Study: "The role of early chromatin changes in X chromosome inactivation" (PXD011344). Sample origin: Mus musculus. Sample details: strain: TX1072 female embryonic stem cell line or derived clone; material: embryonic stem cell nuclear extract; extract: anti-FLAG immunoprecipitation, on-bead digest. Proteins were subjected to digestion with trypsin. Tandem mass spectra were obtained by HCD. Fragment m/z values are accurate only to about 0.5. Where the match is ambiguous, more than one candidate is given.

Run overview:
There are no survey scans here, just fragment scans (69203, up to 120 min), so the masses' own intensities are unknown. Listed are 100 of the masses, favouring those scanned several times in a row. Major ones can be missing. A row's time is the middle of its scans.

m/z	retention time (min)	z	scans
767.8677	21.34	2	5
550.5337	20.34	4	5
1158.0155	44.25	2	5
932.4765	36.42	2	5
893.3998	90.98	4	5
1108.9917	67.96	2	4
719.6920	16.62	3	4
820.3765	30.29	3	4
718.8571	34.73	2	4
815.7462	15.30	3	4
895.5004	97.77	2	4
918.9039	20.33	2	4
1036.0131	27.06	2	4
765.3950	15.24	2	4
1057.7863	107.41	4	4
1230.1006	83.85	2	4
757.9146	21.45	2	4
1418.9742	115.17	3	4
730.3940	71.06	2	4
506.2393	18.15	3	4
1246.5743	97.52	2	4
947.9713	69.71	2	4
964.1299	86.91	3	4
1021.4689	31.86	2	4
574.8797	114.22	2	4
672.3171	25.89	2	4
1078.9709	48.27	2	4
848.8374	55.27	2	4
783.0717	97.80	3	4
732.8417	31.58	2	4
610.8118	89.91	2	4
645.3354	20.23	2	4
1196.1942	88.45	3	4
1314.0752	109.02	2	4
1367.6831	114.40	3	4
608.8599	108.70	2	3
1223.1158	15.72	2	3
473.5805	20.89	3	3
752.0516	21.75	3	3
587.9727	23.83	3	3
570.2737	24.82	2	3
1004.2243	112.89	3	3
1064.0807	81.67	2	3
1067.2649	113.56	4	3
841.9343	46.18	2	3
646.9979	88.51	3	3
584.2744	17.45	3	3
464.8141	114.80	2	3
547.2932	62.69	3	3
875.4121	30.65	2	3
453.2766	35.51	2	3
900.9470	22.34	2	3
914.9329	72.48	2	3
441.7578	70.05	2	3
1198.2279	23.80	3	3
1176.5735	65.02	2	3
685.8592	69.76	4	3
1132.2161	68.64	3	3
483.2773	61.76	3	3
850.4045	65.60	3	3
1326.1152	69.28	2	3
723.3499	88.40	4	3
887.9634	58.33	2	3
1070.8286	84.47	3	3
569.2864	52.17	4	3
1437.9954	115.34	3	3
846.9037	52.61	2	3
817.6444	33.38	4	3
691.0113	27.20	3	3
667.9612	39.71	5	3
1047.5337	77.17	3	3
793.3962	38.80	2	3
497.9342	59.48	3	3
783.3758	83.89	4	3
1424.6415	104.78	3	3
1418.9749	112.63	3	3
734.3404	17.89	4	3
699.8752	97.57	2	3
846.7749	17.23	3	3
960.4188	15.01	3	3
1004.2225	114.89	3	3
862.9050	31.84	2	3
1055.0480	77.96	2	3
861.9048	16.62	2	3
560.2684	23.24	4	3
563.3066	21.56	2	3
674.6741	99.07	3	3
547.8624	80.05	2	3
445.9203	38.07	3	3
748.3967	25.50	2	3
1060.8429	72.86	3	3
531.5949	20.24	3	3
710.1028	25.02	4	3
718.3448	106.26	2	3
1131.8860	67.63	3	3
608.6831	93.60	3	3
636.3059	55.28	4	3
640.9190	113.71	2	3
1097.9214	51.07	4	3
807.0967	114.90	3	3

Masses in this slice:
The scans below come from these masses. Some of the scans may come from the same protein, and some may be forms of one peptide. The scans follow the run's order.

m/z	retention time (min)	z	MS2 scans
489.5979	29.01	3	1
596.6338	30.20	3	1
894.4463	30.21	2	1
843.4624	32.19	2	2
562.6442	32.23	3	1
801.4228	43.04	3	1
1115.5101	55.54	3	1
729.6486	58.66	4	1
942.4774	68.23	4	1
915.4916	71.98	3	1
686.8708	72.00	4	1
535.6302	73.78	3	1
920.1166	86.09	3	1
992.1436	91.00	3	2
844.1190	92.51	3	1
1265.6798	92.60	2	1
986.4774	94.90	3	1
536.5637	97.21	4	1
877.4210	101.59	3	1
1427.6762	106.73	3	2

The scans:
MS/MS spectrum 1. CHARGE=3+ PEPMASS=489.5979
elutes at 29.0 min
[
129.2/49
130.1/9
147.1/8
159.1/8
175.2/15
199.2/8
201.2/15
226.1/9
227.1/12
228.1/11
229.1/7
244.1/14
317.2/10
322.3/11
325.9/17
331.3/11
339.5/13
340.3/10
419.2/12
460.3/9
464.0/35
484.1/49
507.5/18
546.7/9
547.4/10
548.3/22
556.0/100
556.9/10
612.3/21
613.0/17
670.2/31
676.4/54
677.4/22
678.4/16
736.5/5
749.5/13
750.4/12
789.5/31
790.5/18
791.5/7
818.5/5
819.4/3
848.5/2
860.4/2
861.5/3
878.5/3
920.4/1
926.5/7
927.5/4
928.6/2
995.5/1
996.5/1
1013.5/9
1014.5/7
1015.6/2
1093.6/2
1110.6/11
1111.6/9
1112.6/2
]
Proposed peptides:
1. KDLPSHIQEMLR: secure
Annotated peaks: {"y9²⁺": 556.0, "y5": 676.4, "y7²⁺": 464.0, "y11²⁺": 670.2, "y6": 789.5, "y5 iso1": 677.4, "y4": 548.3, "y10²⁺": 612.3, "y6 iso1": 790.5, "y8²⁺": 507.5, "y1": 175.2, "b2": 244.1, "b6²⁺": 339.5, "b2-NH3 or b6³⁺": 227.1, "y3": 419.2, "y9": 1110.6, "b8²⁺": 460.3, "y8": 1013.5, "y9 iso1": 1111.6, "b2-H2O": 226.1, "y8 iso1": 1014.5, "y7": 926.5, "b7": 791.5, "y7 iso1": 927.5, "y9-NH3": 1093.6}

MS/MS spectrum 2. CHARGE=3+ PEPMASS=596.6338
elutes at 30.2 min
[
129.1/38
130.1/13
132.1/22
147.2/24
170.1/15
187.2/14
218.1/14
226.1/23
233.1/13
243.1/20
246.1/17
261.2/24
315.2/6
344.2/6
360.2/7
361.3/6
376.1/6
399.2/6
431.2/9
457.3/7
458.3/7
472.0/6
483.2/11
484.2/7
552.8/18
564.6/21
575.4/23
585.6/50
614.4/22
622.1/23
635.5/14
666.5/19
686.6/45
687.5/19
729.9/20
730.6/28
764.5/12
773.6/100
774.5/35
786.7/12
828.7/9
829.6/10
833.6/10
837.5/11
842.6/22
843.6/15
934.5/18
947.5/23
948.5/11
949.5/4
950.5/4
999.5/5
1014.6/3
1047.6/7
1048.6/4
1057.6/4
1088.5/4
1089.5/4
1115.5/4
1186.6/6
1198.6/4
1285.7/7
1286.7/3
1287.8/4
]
Proposed peptides:
1. NQSSEDILRDAQAVNK: secure
Annotated peaks: {"y14²⁺": 773.6, "y12²⁺": 686.6, "y1-H2O": 129.1, "y1": 147.2, "y2": 261.2, "b2-NH3": 226.1, "y11²⁺": 622.1, "y10²⁺": 564.6, "y13²⁺": 729.9, "b2": 243.1, "b14²⁺ or y14-H2O²⁺": 764.5, "y15²⁺": 837.5, "y15-H2O²⁺": 828.7, "y4": 431.2, "y12³⁺": 458.3, "y3": 360.2, "b4-H2O": 399.2, "y9": 1014.6}

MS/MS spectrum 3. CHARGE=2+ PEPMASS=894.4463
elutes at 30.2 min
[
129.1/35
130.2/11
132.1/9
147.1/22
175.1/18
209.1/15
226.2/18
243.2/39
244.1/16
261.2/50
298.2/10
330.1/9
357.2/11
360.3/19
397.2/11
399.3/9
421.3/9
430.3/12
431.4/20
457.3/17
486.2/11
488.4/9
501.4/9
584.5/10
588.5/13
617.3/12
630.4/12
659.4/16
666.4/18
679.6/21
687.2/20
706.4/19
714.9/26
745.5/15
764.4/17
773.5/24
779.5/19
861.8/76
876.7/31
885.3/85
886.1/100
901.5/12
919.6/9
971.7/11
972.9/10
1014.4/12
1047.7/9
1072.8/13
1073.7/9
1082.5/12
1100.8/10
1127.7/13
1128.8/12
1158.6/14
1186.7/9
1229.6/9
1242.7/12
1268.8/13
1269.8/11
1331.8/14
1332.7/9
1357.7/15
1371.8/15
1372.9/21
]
The same neutral mass as scan 2, in a different charge state and at about the same time. The peaks in common include that scan's b2, y1, y2, y3, y4 and y14²⁺.
Proposed peptides:
1. NQSSEDILRDAQAVNK: secure
Annotated peaks: {"prec-H2O²⁺": 885.3, "y2": 261.2, "b2": 243.2, "y1-H2O": 129.1, "y14²⁺": 773.5, "y1": 147.1, "b12²⁺": 679.6, "y4": 431.4, "y3": 360.3, "b2-NH3": 226.2, "b14²⁺ or y14-H2O²⁺": 764.4, "y12": 1371.8, "y7": 745.5, "b12": 1357.7, "b10": 1158.6, "y10": 1127.7, "y8": 901.5, "y6": 630.4, "y11": 1242.7, "b4-H2O": 399.3, "b11": 1229.6, "b3": 330.1}

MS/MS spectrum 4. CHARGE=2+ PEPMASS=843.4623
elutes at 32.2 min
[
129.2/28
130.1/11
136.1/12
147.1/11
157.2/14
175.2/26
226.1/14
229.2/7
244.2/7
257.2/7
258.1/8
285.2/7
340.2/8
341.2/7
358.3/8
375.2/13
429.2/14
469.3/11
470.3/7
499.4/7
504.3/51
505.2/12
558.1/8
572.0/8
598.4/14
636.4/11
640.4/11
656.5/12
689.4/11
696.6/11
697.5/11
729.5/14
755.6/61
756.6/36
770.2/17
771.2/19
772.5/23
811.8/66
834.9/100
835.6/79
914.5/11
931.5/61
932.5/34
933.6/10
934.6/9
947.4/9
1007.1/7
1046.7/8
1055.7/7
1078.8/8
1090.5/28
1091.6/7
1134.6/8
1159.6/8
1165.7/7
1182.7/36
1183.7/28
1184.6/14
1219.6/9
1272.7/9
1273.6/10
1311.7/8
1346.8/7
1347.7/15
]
Proposed peptides:
1. RKEILDAQLDELSR: secure
Annotated peaks: {"prec-H2O²⁺": 834.9, "y8": 931.5, "b6": 755.6, "y4": 504.3, "b10": 1182.7, "b6 iso1": 756.6, "y8 iso1": 932.5, "a1": 129.2, "b10 iso1": 1183.7, "y1": 175.2, "y1-H2O": 157.2, "y3": 375.2, "y4 iso1": 505.2, "b11²⁺": 656.5, "b5": 640.4, "y8-NH3": 914.5, "y11": 1272.7, "b11": 1311.7, "y9": 1046.7, "y10": 1159.6, "y3-NH3": 358.3, "b10-NH3": 1165.7, "y2-H2O": 244.2, "a2": 257.2, "a4": 499.4, "b2": 285.2}

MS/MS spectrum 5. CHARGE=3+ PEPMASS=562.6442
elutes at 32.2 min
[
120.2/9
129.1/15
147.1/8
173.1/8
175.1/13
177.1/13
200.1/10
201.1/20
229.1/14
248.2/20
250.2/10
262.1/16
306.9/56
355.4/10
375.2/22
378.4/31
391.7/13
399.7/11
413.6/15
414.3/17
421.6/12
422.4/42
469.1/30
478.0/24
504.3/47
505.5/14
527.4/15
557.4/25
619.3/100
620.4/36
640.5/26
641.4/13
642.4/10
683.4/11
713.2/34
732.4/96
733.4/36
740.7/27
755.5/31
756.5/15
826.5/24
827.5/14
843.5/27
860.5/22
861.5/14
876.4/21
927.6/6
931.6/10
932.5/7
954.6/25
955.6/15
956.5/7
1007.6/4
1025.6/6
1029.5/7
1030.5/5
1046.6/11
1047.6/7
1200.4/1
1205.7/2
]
Same neutral mass as scan 4, at another charge and at about the same time. Shared peaks include that scan's b5, b6, y1, y3, y4, y8 and y9.
Proposed peptides:
1. RKEILDAQLDELSR: secure
Annotated peaks: {"y5": 619.3, "y6": 732.4, "y4": 504.3, "y5 iso1": 620.4, "y6 iso1": 733.4, "b12²⁺": 713.2, "b6": 755.5, "b6²⁺": 378.4, "b8-H2O²⁺": 469.1, "y7-NH3": 843.5, "b5": 640.5, "b8": 954.6, "b8²⁺": 478.0, "b7": 826.5, "y7": 860.5, "y3": 375.2, "b3": 414.3, "y2": 262.1, "b4": 527.4, "a1": 129.1, "b8 iso1": 955.6, "y4 iso1": 505.5, "b7 iso1": 827.5, "y7 iso1": 861.5, "b5 iso1": 641.4, "y1": 175.1, "y9": 1046.6, "y8": 931.6, "y9 iso1": 1047.6, "y8 iso1": 932.5, "y9-NH3": 1029.5, "y9-NH3 iso1": 1030.5}

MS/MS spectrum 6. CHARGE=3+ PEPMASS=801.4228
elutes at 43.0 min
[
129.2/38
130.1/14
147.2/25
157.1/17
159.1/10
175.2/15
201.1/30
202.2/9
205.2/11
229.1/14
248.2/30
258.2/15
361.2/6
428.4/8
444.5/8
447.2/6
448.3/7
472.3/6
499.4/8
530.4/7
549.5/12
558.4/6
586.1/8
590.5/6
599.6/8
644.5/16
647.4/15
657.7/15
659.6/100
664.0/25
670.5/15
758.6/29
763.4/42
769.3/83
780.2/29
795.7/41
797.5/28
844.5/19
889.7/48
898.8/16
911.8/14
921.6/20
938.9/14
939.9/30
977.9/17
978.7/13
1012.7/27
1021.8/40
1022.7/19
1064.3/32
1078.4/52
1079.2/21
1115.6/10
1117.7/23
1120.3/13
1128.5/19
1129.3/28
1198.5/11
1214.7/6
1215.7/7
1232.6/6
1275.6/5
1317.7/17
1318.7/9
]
Proposed peptides:
1. DTVQREDSLSRPQLESLSITK: probable
Annotated peaks: {"b19²⁺": 1078.4, "y20³⁺": 763.4, "prec-H2O³⁺": 795.7, "b18²⁺": 1021.8, "y1-H2O": 129.2, "y2": 248.2, "y14²⁺": 780.2, "b18-H2O²⁺": 1012.7, "y1": 147.2, "b16²⁺": 921.6, "b20²⁺": 1128.5, "b7": 844.5, "b17²⁺": 977.9, "b11²⁺": 644.5, "y10-H2O²⁺": 549.5, "y10": 1115.6, "b4": 444.5, "y4": 448.3, "y3": 361.2, "y10²⁺": 558.4}

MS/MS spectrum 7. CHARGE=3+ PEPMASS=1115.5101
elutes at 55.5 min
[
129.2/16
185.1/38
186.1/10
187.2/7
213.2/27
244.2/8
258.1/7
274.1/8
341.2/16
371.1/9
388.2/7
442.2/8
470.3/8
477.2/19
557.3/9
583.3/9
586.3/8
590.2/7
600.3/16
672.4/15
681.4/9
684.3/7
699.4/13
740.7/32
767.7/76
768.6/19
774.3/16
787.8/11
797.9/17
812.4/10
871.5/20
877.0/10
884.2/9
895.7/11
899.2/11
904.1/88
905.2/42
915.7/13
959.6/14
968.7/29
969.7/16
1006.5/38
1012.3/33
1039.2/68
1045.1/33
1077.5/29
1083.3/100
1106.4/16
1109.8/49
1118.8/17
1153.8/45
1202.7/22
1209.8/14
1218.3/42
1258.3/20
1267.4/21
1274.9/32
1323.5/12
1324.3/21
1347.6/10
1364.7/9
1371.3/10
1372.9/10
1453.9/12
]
Proposed peptides:
1. IVQGSDVLEADS(ph)DEPDDHRVSEPLAISNEK: probable
Annotated peaks: {"prec-H3PO4³⁺": 1083.3, "y16²⁺": 904.1, "y21-H3PO4²⁺": 1153.8, "y22-H3PO4²⁺": 1218.3, "a2": 185.1, "y28³⁺": 1045.1, "b10 or y28-H3PO4³⁺": 1012.3, "y23-H3PO4²⁺": 1274.9, "y17²⁺": 968.7, "b2": 213.2, "y21²⁺": 1202.7, "y22²⁺": 1267.4, "y8": 871.5, "y22-H2O²⁺": 1258.3, "y4": 477.2, "y14²⁺": 797.9, "b6": 600.3, "y7": 774.3, "b3": 341.2, "y17-H2O²⁺": 959.6, "b7": 699.4, "y23²⁺": 1323.5, "y27-H3PO4²⁺": 1453.9, "b24³⁺ or y16-NH3²⁺": 895.7, "y24²⁺": 1372.9, "b8": 812.4, "b6-NH3": 583.3, "b17-H3PO4²⁺": 884.2, "b7-H2O": 681.4, "y18³⁺": 684.3, "y2-H2O": 258.1, "y5": 590.2}

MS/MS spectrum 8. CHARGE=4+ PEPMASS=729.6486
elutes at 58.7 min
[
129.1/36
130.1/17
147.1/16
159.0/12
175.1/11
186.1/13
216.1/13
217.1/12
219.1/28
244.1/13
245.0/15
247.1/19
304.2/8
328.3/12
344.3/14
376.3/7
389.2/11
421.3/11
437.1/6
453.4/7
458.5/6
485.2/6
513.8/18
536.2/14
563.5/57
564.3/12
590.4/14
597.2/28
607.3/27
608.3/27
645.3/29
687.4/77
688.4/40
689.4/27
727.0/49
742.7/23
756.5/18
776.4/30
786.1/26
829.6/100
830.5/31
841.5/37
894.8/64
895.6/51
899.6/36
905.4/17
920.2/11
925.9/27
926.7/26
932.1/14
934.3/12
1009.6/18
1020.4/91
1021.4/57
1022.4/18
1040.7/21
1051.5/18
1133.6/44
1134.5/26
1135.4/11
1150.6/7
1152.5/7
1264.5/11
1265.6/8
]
Proposed peptides: unknown

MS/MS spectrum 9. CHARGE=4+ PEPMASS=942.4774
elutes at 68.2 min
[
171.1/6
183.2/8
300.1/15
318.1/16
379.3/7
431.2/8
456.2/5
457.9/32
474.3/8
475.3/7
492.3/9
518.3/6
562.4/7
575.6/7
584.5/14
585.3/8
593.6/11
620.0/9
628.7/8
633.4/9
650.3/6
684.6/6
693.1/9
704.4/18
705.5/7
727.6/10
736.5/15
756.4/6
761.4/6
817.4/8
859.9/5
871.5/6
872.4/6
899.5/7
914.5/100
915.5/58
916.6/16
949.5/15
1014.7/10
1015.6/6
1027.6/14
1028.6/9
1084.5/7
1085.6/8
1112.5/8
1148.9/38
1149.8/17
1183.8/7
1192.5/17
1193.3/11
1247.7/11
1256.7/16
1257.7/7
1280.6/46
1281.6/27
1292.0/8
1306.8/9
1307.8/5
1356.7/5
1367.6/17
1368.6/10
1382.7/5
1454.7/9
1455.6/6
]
Proposed peptides:
1. QIHLPYFGQTAQSPSDMKPDGNAQQLPIAATSVGAK: secure
Annotated peaks: {"y10": 914.5, "y10 iso1": 915.5, "y23²⁺": 1148.9, "y10²⁺": 457.9, "y8": 704.4, "y24²⁺": 1192.5, "b12-NH3": 1367.6, "b11": 1256.7, "b13²⁺": 736.5, "y11": 1027.6, "b10²⁺": 593.6, "b12-NH3 iso1": 1368.6, "b24²⁺": 1306.8, "b13-NH3": 1454.7, "y11 iso1": 1028.6, "b4": 492.3, "y7": 633.4, "b12²⁺": 693.1, "b20-H2O²⁺": 1112.5, "b11²⁺": 628.7, "y9": 817.4, "b4-H2O": 474.3, "y26²⁺": 1292.0, "b3": 379.3, "y6": 562.4, "y8 iso1": 705.5, "b7": 899.5, "b11 iso1": 1257.7, "b9": 1084.5, "b13-NH3 iso1": 1455.6, "a12": 1356.7}

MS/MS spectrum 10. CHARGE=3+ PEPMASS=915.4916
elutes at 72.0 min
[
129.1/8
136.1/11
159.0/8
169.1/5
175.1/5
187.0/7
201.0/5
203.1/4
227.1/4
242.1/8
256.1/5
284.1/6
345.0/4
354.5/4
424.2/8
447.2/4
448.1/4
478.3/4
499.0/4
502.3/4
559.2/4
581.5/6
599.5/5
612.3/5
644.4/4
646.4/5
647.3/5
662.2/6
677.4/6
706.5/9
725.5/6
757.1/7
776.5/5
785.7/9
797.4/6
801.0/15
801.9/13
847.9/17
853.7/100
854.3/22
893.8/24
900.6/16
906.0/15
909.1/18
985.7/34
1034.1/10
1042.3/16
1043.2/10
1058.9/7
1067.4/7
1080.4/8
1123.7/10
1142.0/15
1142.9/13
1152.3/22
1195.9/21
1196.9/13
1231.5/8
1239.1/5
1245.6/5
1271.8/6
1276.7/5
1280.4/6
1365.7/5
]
Proposed peptides:
1. GEPASGYLGLAQGLLEGAGRPPAPRPGR: probable
Annotated peaks: {"y26³⁺": 853.7, "y20²⁺": 985.7, "y23²⁺": 1152.3, "y24²⁺": 1195.9, "y18²⁺": 900.6, "y21²⁺": 1042.3, "y16²⁺": 801.0, "Imm-Y": 136.1, "y22²⁺": 1123.7, "a2": 159.0, "y25²⁺": 1231.5, "b2": 187.0, "b3": 284.1, "b7": 662.2, "y1": 175.1, "a3": 256.1, "b27-H2O²⁺": 1276.7, "b2-H2O": 169.1, "b6": 499.0, "y9²⁺": 502.3}

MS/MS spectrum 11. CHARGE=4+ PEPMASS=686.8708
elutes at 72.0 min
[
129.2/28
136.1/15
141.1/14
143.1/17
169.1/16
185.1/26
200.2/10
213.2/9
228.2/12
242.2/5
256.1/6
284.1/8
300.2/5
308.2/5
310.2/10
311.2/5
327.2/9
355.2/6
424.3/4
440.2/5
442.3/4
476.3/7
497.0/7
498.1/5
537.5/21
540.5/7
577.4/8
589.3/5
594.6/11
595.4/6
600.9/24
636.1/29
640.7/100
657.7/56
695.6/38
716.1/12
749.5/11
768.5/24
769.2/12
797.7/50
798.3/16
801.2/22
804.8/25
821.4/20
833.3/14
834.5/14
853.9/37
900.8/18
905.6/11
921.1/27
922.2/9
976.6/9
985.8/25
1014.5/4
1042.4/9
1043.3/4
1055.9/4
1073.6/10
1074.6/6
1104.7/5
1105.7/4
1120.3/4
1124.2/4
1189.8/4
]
Same neutral mass as scan 10, at another charge and at about the same time. Shared peaks include that scan's b3, y16²⁺, y18²⁺, y20²⁺, y21²⁺ and y26³⁺.
Proposed peptides:
1. GEPASGYLGLAQGLLEGAGRPPAPRPGR: secure
Annotated peaks: {"b14²⁺ or y20³⁺": 657.7, "y24³⁺": 797.7, "y26³⁺": 853.9, "y20²⁺": 985.8, "y23³⁺": 768.5, "y18³⁺": 600.9, "y16²⁺": 801.2, "y25³⁺": 821.4, "y18²⁺": 900.8, "b17-H2O²⁺": 798.3, "b2-H2O": 169.1, "Imm-Y": 136.1, "y14²⁺": 716.1, "y22³⁺": 749.5, "y21²⁺": 1042.4, "y20-H2O²⁺": 976.6, "y6²⁺ or a4": 327.2, "b3": 284.1, "a3": 256.1, "b4": 355.2, "b5": 442.3}

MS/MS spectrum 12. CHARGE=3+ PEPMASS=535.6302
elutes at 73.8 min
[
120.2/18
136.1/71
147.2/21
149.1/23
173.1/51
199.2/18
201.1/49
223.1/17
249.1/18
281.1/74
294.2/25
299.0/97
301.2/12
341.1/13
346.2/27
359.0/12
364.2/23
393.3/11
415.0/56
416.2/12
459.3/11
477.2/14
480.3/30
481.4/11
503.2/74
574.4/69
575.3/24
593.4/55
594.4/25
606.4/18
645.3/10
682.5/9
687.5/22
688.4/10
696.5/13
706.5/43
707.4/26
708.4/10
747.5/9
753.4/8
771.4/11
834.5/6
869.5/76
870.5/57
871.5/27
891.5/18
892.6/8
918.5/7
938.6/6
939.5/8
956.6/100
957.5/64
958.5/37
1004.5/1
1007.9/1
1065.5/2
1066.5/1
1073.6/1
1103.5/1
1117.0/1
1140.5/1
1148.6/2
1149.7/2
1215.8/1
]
Proposed peptides:
1. ASAVQGSIGFLASLQR: probable
Annotated peaks: {"y4": 503.2, "y5": 574.4, "y5 iso1": 575.3, "y6": 687.5, "Imm-F": 120.2, "y8": 891.5, "b8-H2O": 696.5, "a4 or b7²⁺": 301.2, "b9": 771.4, "b9-H2O": 753.4, "y8 iso1": 892.6, "b10": 918.5, "y7": 834.5, "y11": 1148.6, "y11 iso1": 1149.7, "y9": 1004.5}

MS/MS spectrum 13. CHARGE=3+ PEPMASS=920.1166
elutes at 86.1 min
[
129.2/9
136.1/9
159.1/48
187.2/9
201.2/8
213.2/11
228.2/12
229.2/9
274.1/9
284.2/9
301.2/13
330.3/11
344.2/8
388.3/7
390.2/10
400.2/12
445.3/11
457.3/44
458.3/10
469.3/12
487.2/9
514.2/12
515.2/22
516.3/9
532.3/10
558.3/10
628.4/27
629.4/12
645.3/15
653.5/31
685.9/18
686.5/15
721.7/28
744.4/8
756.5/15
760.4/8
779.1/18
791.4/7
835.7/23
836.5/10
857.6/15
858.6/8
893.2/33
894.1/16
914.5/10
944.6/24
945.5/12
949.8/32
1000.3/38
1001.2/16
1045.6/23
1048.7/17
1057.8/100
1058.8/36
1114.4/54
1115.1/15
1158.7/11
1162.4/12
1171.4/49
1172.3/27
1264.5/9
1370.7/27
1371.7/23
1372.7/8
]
Proposed peptides:
1. SGSWNLDTLDIDAPDLTSTCPVPGRK: secure
Annotated peaks: {"y20²⁺": 1057.8, "y21²⁺": 1114.4, "y22²⁺": 1171.4, "Imm-W": 159.1, "y4": 457.3, "y19²⁺": 1000.3, "y17²⁺": 893.2, "y18²⁺": 949.8, "y6": 653.5, "y14²⁺": 721.7, "y13": 1370.7, "y9": 944.6, "y10": 1045.6, "y16²⁺": 835.7, "y13 iso1": 1371.7, "b5-NH3": 515.2, "y13²⁺ or b13-H2O²⁺": 685.9, "y15²⁺": 779.1, "y20-H2O²⁺": 1048.7, "b6": 645.3, "y8 or b16²⁺": 857.6, "y7": 756.5, "b4-H2O": 400.2, "y9 iso1": 945.5, "y11": 1158.7, "y4 iso1": 458.3, "b5": 532.3, "prec-H2O³⁺": 914.5, "a4": 390.2, "y23²⁺": 1264.5, "b5-NH3 iso1": 516.3, "y1-H2O": 129.2, "b7": 760.4}

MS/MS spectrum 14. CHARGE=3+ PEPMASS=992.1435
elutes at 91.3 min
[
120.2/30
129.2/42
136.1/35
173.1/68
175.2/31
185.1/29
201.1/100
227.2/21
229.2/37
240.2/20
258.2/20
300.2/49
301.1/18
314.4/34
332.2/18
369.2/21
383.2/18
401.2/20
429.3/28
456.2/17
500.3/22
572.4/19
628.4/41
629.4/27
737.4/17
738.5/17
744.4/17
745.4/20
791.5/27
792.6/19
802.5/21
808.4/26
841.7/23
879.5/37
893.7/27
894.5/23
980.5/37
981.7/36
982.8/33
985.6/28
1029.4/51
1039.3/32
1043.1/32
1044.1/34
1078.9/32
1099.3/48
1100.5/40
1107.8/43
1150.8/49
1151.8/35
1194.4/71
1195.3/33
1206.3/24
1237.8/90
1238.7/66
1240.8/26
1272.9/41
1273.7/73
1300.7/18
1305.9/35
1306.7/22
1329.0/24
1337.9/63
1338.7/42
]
Proposed peptides:
1. SLVEASSSGVSVLSLCEKGDAM(ox)IMEETGK at M+1: uncertain
2. SLVEASSSGVSVLSLCEKGDAMIM(ox)EETGK at M+1: uncertain
Too few site-determining ions to place the modification firmly.
Annotated peaks (top candidate): {"b2": 201.1, "y24²⁺": 1237.8, "y23²⁺": 1194.4, "a2": 173.1, "y26²⁺": 1337.9, "y19²⁺": 1029.4, "y22²⁺": 1150.8, "b3": 300.2, "y1-H2O": 129.2, "y25²⁺": 1272.9, "y16²⁺": 879.5, "y20²⁺": 1078.9, "y18²⁺": 985.6, "b4": 429.3, "b24²⁺": 1206.3, "b5": 500.3, "a4": 401.2}

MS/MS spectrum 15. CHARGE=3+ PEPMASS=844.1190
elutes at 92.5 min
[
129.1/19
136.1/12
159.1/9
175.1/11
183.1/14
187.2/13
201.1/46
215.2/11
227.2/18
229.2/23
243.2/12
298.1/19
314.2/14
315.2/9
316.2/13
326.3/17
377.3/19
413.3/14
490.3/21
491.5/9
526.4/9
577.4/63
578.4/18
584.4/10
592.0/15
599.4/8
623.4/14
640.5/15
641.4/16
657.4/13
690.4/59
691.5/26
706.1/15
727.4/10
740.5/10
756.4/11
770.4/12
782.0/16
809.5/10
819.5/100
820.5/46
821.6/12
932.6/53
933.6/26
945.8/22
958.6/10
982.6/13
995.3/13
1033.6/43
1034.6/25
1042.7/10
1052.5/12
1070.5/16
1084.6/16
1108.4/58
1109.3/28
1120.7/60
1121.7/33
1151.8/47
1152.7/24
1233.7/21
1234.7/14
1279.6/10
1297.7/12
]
Proposed peptides:
1. EVSPEVWKDVQLSTIELSITTR: secure
Annotated peaks: {"y7": 819.5, "y5": 577.4, "y10": 1120.7, "y6": 690.4, "y19²⁺": 1108.4, "y8": 932.6, "y20²⁺": 1151.8, "a2": 201.1, "y7 iso1": 820.5, "y9": 1033.6, "y10 iso1": 1121.7, "y6 iso1": 691.5, "y8 iso1": 933.6, "y9 iso1": 1034.6, "b2": 229.2, "y16²⁺": 945.8, "y4": 490.3, "y11": 1233.7, "y3": 377.3, "b3-H2O": 298.1, "y5 iso1": 578.4, "b6": 641.4, "b9": 1070.5, "b12²⁺": 706.1, "b11-H2O²⁺": 640.5, "b6-H2O": 623.4, "b4": 413.3, "y11 iso1": 1234.7, "b3": 316.2, "y17²⁺": 995.3, "b9-H2O": 1052.5, "b11": 1297.7, "y1": 175.1, "b11-H2O": 1279.6, "b7-H2O": 809.5, "b13-H2O²⁺": 740.5, "Imm-W": 159.1}

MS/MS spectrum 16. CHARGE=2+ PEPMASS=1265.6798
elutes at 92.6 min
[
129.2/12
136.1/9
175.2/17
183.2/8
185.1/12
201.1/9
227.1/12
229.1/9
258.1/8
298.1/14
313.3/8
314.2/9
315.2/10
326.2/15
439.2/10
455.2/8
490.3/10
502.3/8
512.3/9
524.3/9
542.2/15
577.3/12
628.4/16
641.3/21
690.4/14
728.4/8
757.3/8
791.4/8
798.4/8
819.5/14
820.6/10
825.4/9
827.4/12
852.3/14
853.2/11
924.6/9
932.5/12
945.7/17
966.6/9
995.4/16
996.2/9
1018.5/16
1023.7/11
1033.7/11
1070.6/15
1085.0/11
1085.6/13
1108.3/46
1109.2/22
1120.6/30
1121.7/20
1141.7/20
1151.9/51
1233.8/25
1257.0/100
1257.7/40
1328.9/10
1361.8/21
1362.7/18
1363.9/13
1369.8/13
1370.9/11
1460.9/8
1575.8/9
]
Same neutral mass as scan 15, at another charge and at about the same time. The peaks in common include that scan's y8, y9, y10, y11, y16²⁺, y17²⁺, y19²⁺ and y20²⁺.
Proposed peptides:
1. EVSPEVWKDVQLSTIELSITTR: secure
Annotated peaks: {"prec-H2O²⁺": 1257.0, "y20²⁺": 1151.9, "y19²⁺": 1108.3, "y10": 1120.6, "y11": 1233.8, "b6": 641.3, "y12": 1361.8, "a10": 1141.7, "y10 iso1": 1121.7, "y12 iso1": 1362.7, "y1": 175.2, "y16²⁺": 945.7, "y17²⁺": 995.4, "b9": 1070.6, "b5": 542.2, "b3-H2O": 298.1, "y7": 819.5, "y6": 690.4, "y5": 577.3, "b7": 827.4, "y8": 932.5, "y9": 1033.7, "y4": 490.3, "b5-H2O": 524.3, "b2": 229.1, "a2": 201.1, "y14": 1575.8, "y13": 1460.9, "y2-H2O": 258.1}

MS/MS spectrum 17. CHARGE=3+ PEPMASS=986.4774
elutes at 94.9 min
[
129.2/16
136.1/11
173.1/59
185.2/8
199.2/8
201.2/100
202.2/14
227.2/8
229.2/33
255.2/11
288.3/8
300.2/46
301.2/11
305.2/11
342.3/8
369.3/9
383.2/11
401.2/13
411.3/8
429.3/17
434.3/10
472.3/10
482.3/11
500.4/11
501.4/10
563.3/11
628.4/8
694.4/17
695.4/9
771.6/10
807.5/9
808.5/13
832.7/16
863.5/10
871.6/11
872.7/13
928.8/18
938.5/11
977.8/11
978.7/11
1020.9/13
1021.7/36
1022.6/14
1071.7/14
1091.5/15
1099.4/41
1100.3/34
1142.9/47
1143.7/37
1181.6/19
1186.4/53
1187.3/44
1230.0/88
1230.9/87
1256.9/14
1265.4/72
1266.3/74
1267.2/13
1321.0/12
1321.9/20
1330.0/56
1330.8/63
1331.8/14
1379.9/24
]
Proposed peptides:
1. SLVEASSSGVSVLSLCEKGDAMIMEETGK: secure
Annotated peaks: {"b2": 201.2, "y24²⁺": 1230.0, "y25²⁺": 1265.4, "a2": 173.1, "y26²⁺": 1330.0, "y23²⁺": 1186.4, "y22²⁺": 1142.9, "b3": 300.2, "y21²⁺": 1099.4, "y11": 1181.6, "b4": 429.3, "y6": 694.4, "y1-H2O": 129.2, "y19²⁺": 1020.9, "y18²⁺": 977.8, "y16²⁺": 871.6, "y5": 563.3, "y8": 938.5, "y3": 305.2, "b5-H2O": 482.3, "b5": 500.4, "a5": 472.3, "y4": 434.3, "y14²⁺": 771.6, "y7": 807.5, "y6 iso1": 695.4, "y3-NH3": 288.3, "b4-H2O": 411.3}

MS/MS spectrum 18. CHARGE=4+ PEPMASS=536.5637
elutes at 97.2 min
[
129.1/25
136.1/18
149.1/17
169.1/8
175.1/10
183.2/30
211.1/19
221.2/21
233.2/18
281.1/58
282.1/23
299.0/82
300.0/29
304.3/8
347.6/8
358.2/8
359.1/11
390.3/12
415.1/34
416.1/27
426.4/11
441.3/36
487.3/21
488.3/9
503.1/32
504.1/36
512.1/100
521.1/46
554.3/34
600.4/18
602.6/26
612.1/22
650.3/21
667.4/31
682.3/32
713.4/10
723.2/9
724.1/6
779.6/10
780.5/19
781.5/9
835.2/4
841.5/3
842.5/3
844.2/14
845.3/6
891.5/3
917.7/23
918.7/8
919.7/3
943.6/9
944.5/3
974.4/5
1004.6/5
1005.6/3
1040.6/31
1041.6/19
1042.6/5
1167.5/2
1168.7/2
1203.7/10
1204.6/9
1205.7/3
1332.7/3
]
Proposed peptides:
1. VPLFEILKYPYLLLHER: secure
Annotated peaks: {"y8²⁺": 521.1, "y3": 441.3, "y4": 554.3, "b11²⁺ or y16³⁺": 682.3, "y5": 667.4, "y8": 1040.6, "y9²⁺": 602.6, "y14²⁺": 917.7, "y14³⁺": 612.1, "y3²⁺": 221.2, "y6": 780.5, "y8 iso1": 1041.6, "Imm-Y": 136.1, "y13²⁺": 844.2, "y9": 1203.7, "y12²⁺": 779.6, "y1": 175.1, "y11²⁺": 723.2, "y9 iso1": 1204.6, "y6 iso1": 781.5, "y7": 943.6, "a2": 169.1, "y2": 304.3, "y8³⁺": 347.6, "y13-H2O²⁺": 835.2, "y7 iso1": 944.5}

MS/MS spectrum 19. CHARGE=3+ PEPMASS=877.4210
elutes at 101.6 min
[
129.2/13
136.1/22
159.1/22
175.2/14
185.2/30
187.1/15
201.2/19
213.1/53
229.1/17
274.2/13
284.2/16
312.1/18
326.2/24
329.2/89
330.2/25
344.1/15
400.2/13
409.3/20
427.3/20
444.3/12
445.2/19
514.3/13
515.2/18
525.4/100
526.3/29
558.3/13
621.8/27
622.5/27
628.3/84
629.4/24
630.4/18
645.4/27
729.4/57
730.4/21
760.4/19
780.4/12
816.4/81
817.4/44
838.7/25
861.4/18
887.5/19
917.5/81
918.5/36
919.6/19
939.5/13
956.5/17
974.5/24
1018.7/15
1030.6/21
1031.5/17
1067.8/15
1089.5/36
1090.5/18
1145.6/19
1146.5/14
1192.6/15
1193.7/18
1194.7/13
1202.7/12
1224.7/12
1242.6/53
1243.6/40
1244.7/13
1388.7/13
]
Relative to scan 13, this peptide measures about 128.09 Da lighter. Shared peaks include that scan's b6 and b7. Moved by the same mass: scan 13's y4 to 329.2 (y3 here), y6 to 525.4 (y5 here), y7 to 628.3 (y6 here), y9 to 816.4 (y8 here), y10 to 917.5 (y9 here).
Proposed peptides:
1. SGSWNLDTLDIDAPDLTSTCPVPGR: secure
Annotated peaks: {"y5": 525.4, "y3": 329.2, "y6": 628.3, "y8": 816.4, "y9": 917.5, "y7": 729.4, "y12": 1242.6, "y8 iso1": 817.4, "b10": 1089.5, "y9 iso1": 918.5, "y5 iso1": 526.3, "y12²⁺": 621.8, "b6": 645.4, "b9": 974.5, "y6 iso1": 629.4, "Imm-W": 159.1, "y7 iso1": 730.4, "y10": 1030.6, "b7": 760.4, "y11": 1145.6, "b8": 861.4, "b10 iso1": 1090.5, "b5-NH3": 515.2, "b9-H2O": 956.5, "y10 iso1": 1031.5, "y1": 175.2, "y11 iso1": 1146.5, "b13": 1388.7, "b4-H2O": 400.2, "b5-H2O": 514.3, "b11": 1202.7, "y12-H2O": 1224.7}

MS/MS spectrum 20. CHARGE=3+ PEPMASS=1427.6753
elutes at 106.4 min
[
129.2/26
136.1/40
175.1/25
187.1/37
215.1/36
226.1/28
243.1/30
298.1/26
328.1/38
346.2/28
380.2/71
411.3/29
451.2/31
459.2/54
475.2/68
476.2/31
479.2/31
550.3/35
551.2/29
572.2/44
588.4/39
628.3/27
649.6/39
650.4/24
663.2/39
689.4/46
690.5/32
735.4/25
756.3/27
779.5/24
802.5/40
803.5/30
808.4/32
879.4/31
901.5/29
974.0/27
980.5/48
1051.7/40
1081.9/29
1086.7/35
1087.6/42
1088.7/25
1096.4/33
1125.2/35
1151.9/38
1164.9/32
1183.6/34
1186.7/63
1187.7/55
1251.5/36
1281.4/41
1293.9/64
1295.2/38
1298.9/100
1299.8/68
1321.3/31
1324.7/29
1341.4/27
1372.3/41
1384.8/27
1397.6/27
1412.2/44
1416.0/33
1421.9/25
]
Proposed peptides: unassigned

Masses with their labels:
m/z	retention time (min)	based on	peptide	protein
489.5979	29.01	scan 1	KDLPSHIQEMLR	Setx
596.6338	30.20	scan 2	NQSSEDILRDAQAVNK	Tp53bp2
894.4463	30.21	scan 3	NQSSEDILRDAQAVNK	Tp53bp2
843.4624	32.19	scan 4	RKEILDAQLDELSR	Setx
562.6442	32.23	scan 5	RKEILDAQLDELSR	Setx
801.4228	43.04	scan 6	DTVQREDSLSRPQLESLSITK	Setx
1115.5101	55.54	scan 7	IVQGSDVLEADS(ph)DEPDDHRVSEPLAISNEK	Setx
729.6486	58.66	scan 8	unassigned	-
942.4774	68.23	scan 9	QIHLPYFGQTAQSPSDMKPDGNAQQLPIAATSVGAK	Tp53bp2
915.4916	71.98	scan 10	GEPASGYLGLAQGLLEGAGRPPAPRPGR	Fbxw8
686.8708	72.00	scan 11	GEPASGYLGLAQGLLEGAGRPPAPRPGR	Fbxw8
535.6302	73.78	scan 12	ASAVQGSIGFLASLQR	Setx
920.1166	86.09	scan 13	SGSWNLDTLDIDAPDLTSTCPVPGRK	Trim21
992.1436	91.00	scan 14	SLVEASSSGVSVLSLCEKGDAM(ox)IMEETGK at M+1 (site uncertain)	Pa2g4
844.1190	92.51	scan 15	EVSPEVWKDVQLSTIELSITTR	Agk
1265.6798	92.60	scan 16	EVSPEVWKDVQLSTIELSITTR	Agk
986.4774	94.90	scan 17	SLVEASSSGVSVLSLCEKGDAMIMEETGK	Pa2g4
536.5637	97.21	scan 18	VPLFEILKYPYLLLHER	Setx
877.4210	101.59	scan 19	SGSWNLDTLDIDAPDLTSTCPVPGR	Trim21
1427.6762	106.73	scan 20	unassigned	-

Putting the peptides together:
- Scans 1, 4, 5, 6, 7, 12 and 18: 6 peptides of Probable helicase senataxin (Setx, A2AKX3). These scans cover residues 112-128, 1365-1394, 1508-1528, 2047-2072 and 2368-2383 of its 2646 residues.
- Scans 2, 3 and 9: 2 peptides of Apoptosis-stimulating of p53 protein 2 (Tp53bp2, Q8CG79). These scans cover residues 477-492 and 507-542 of its 1128 residues.
- Scans 13 and 19: 2 peptides of E3 ubiquitin-protein ligase TRIM21 (Trim21, Q62191). These scans cover residues 258-283 of its 470 residues.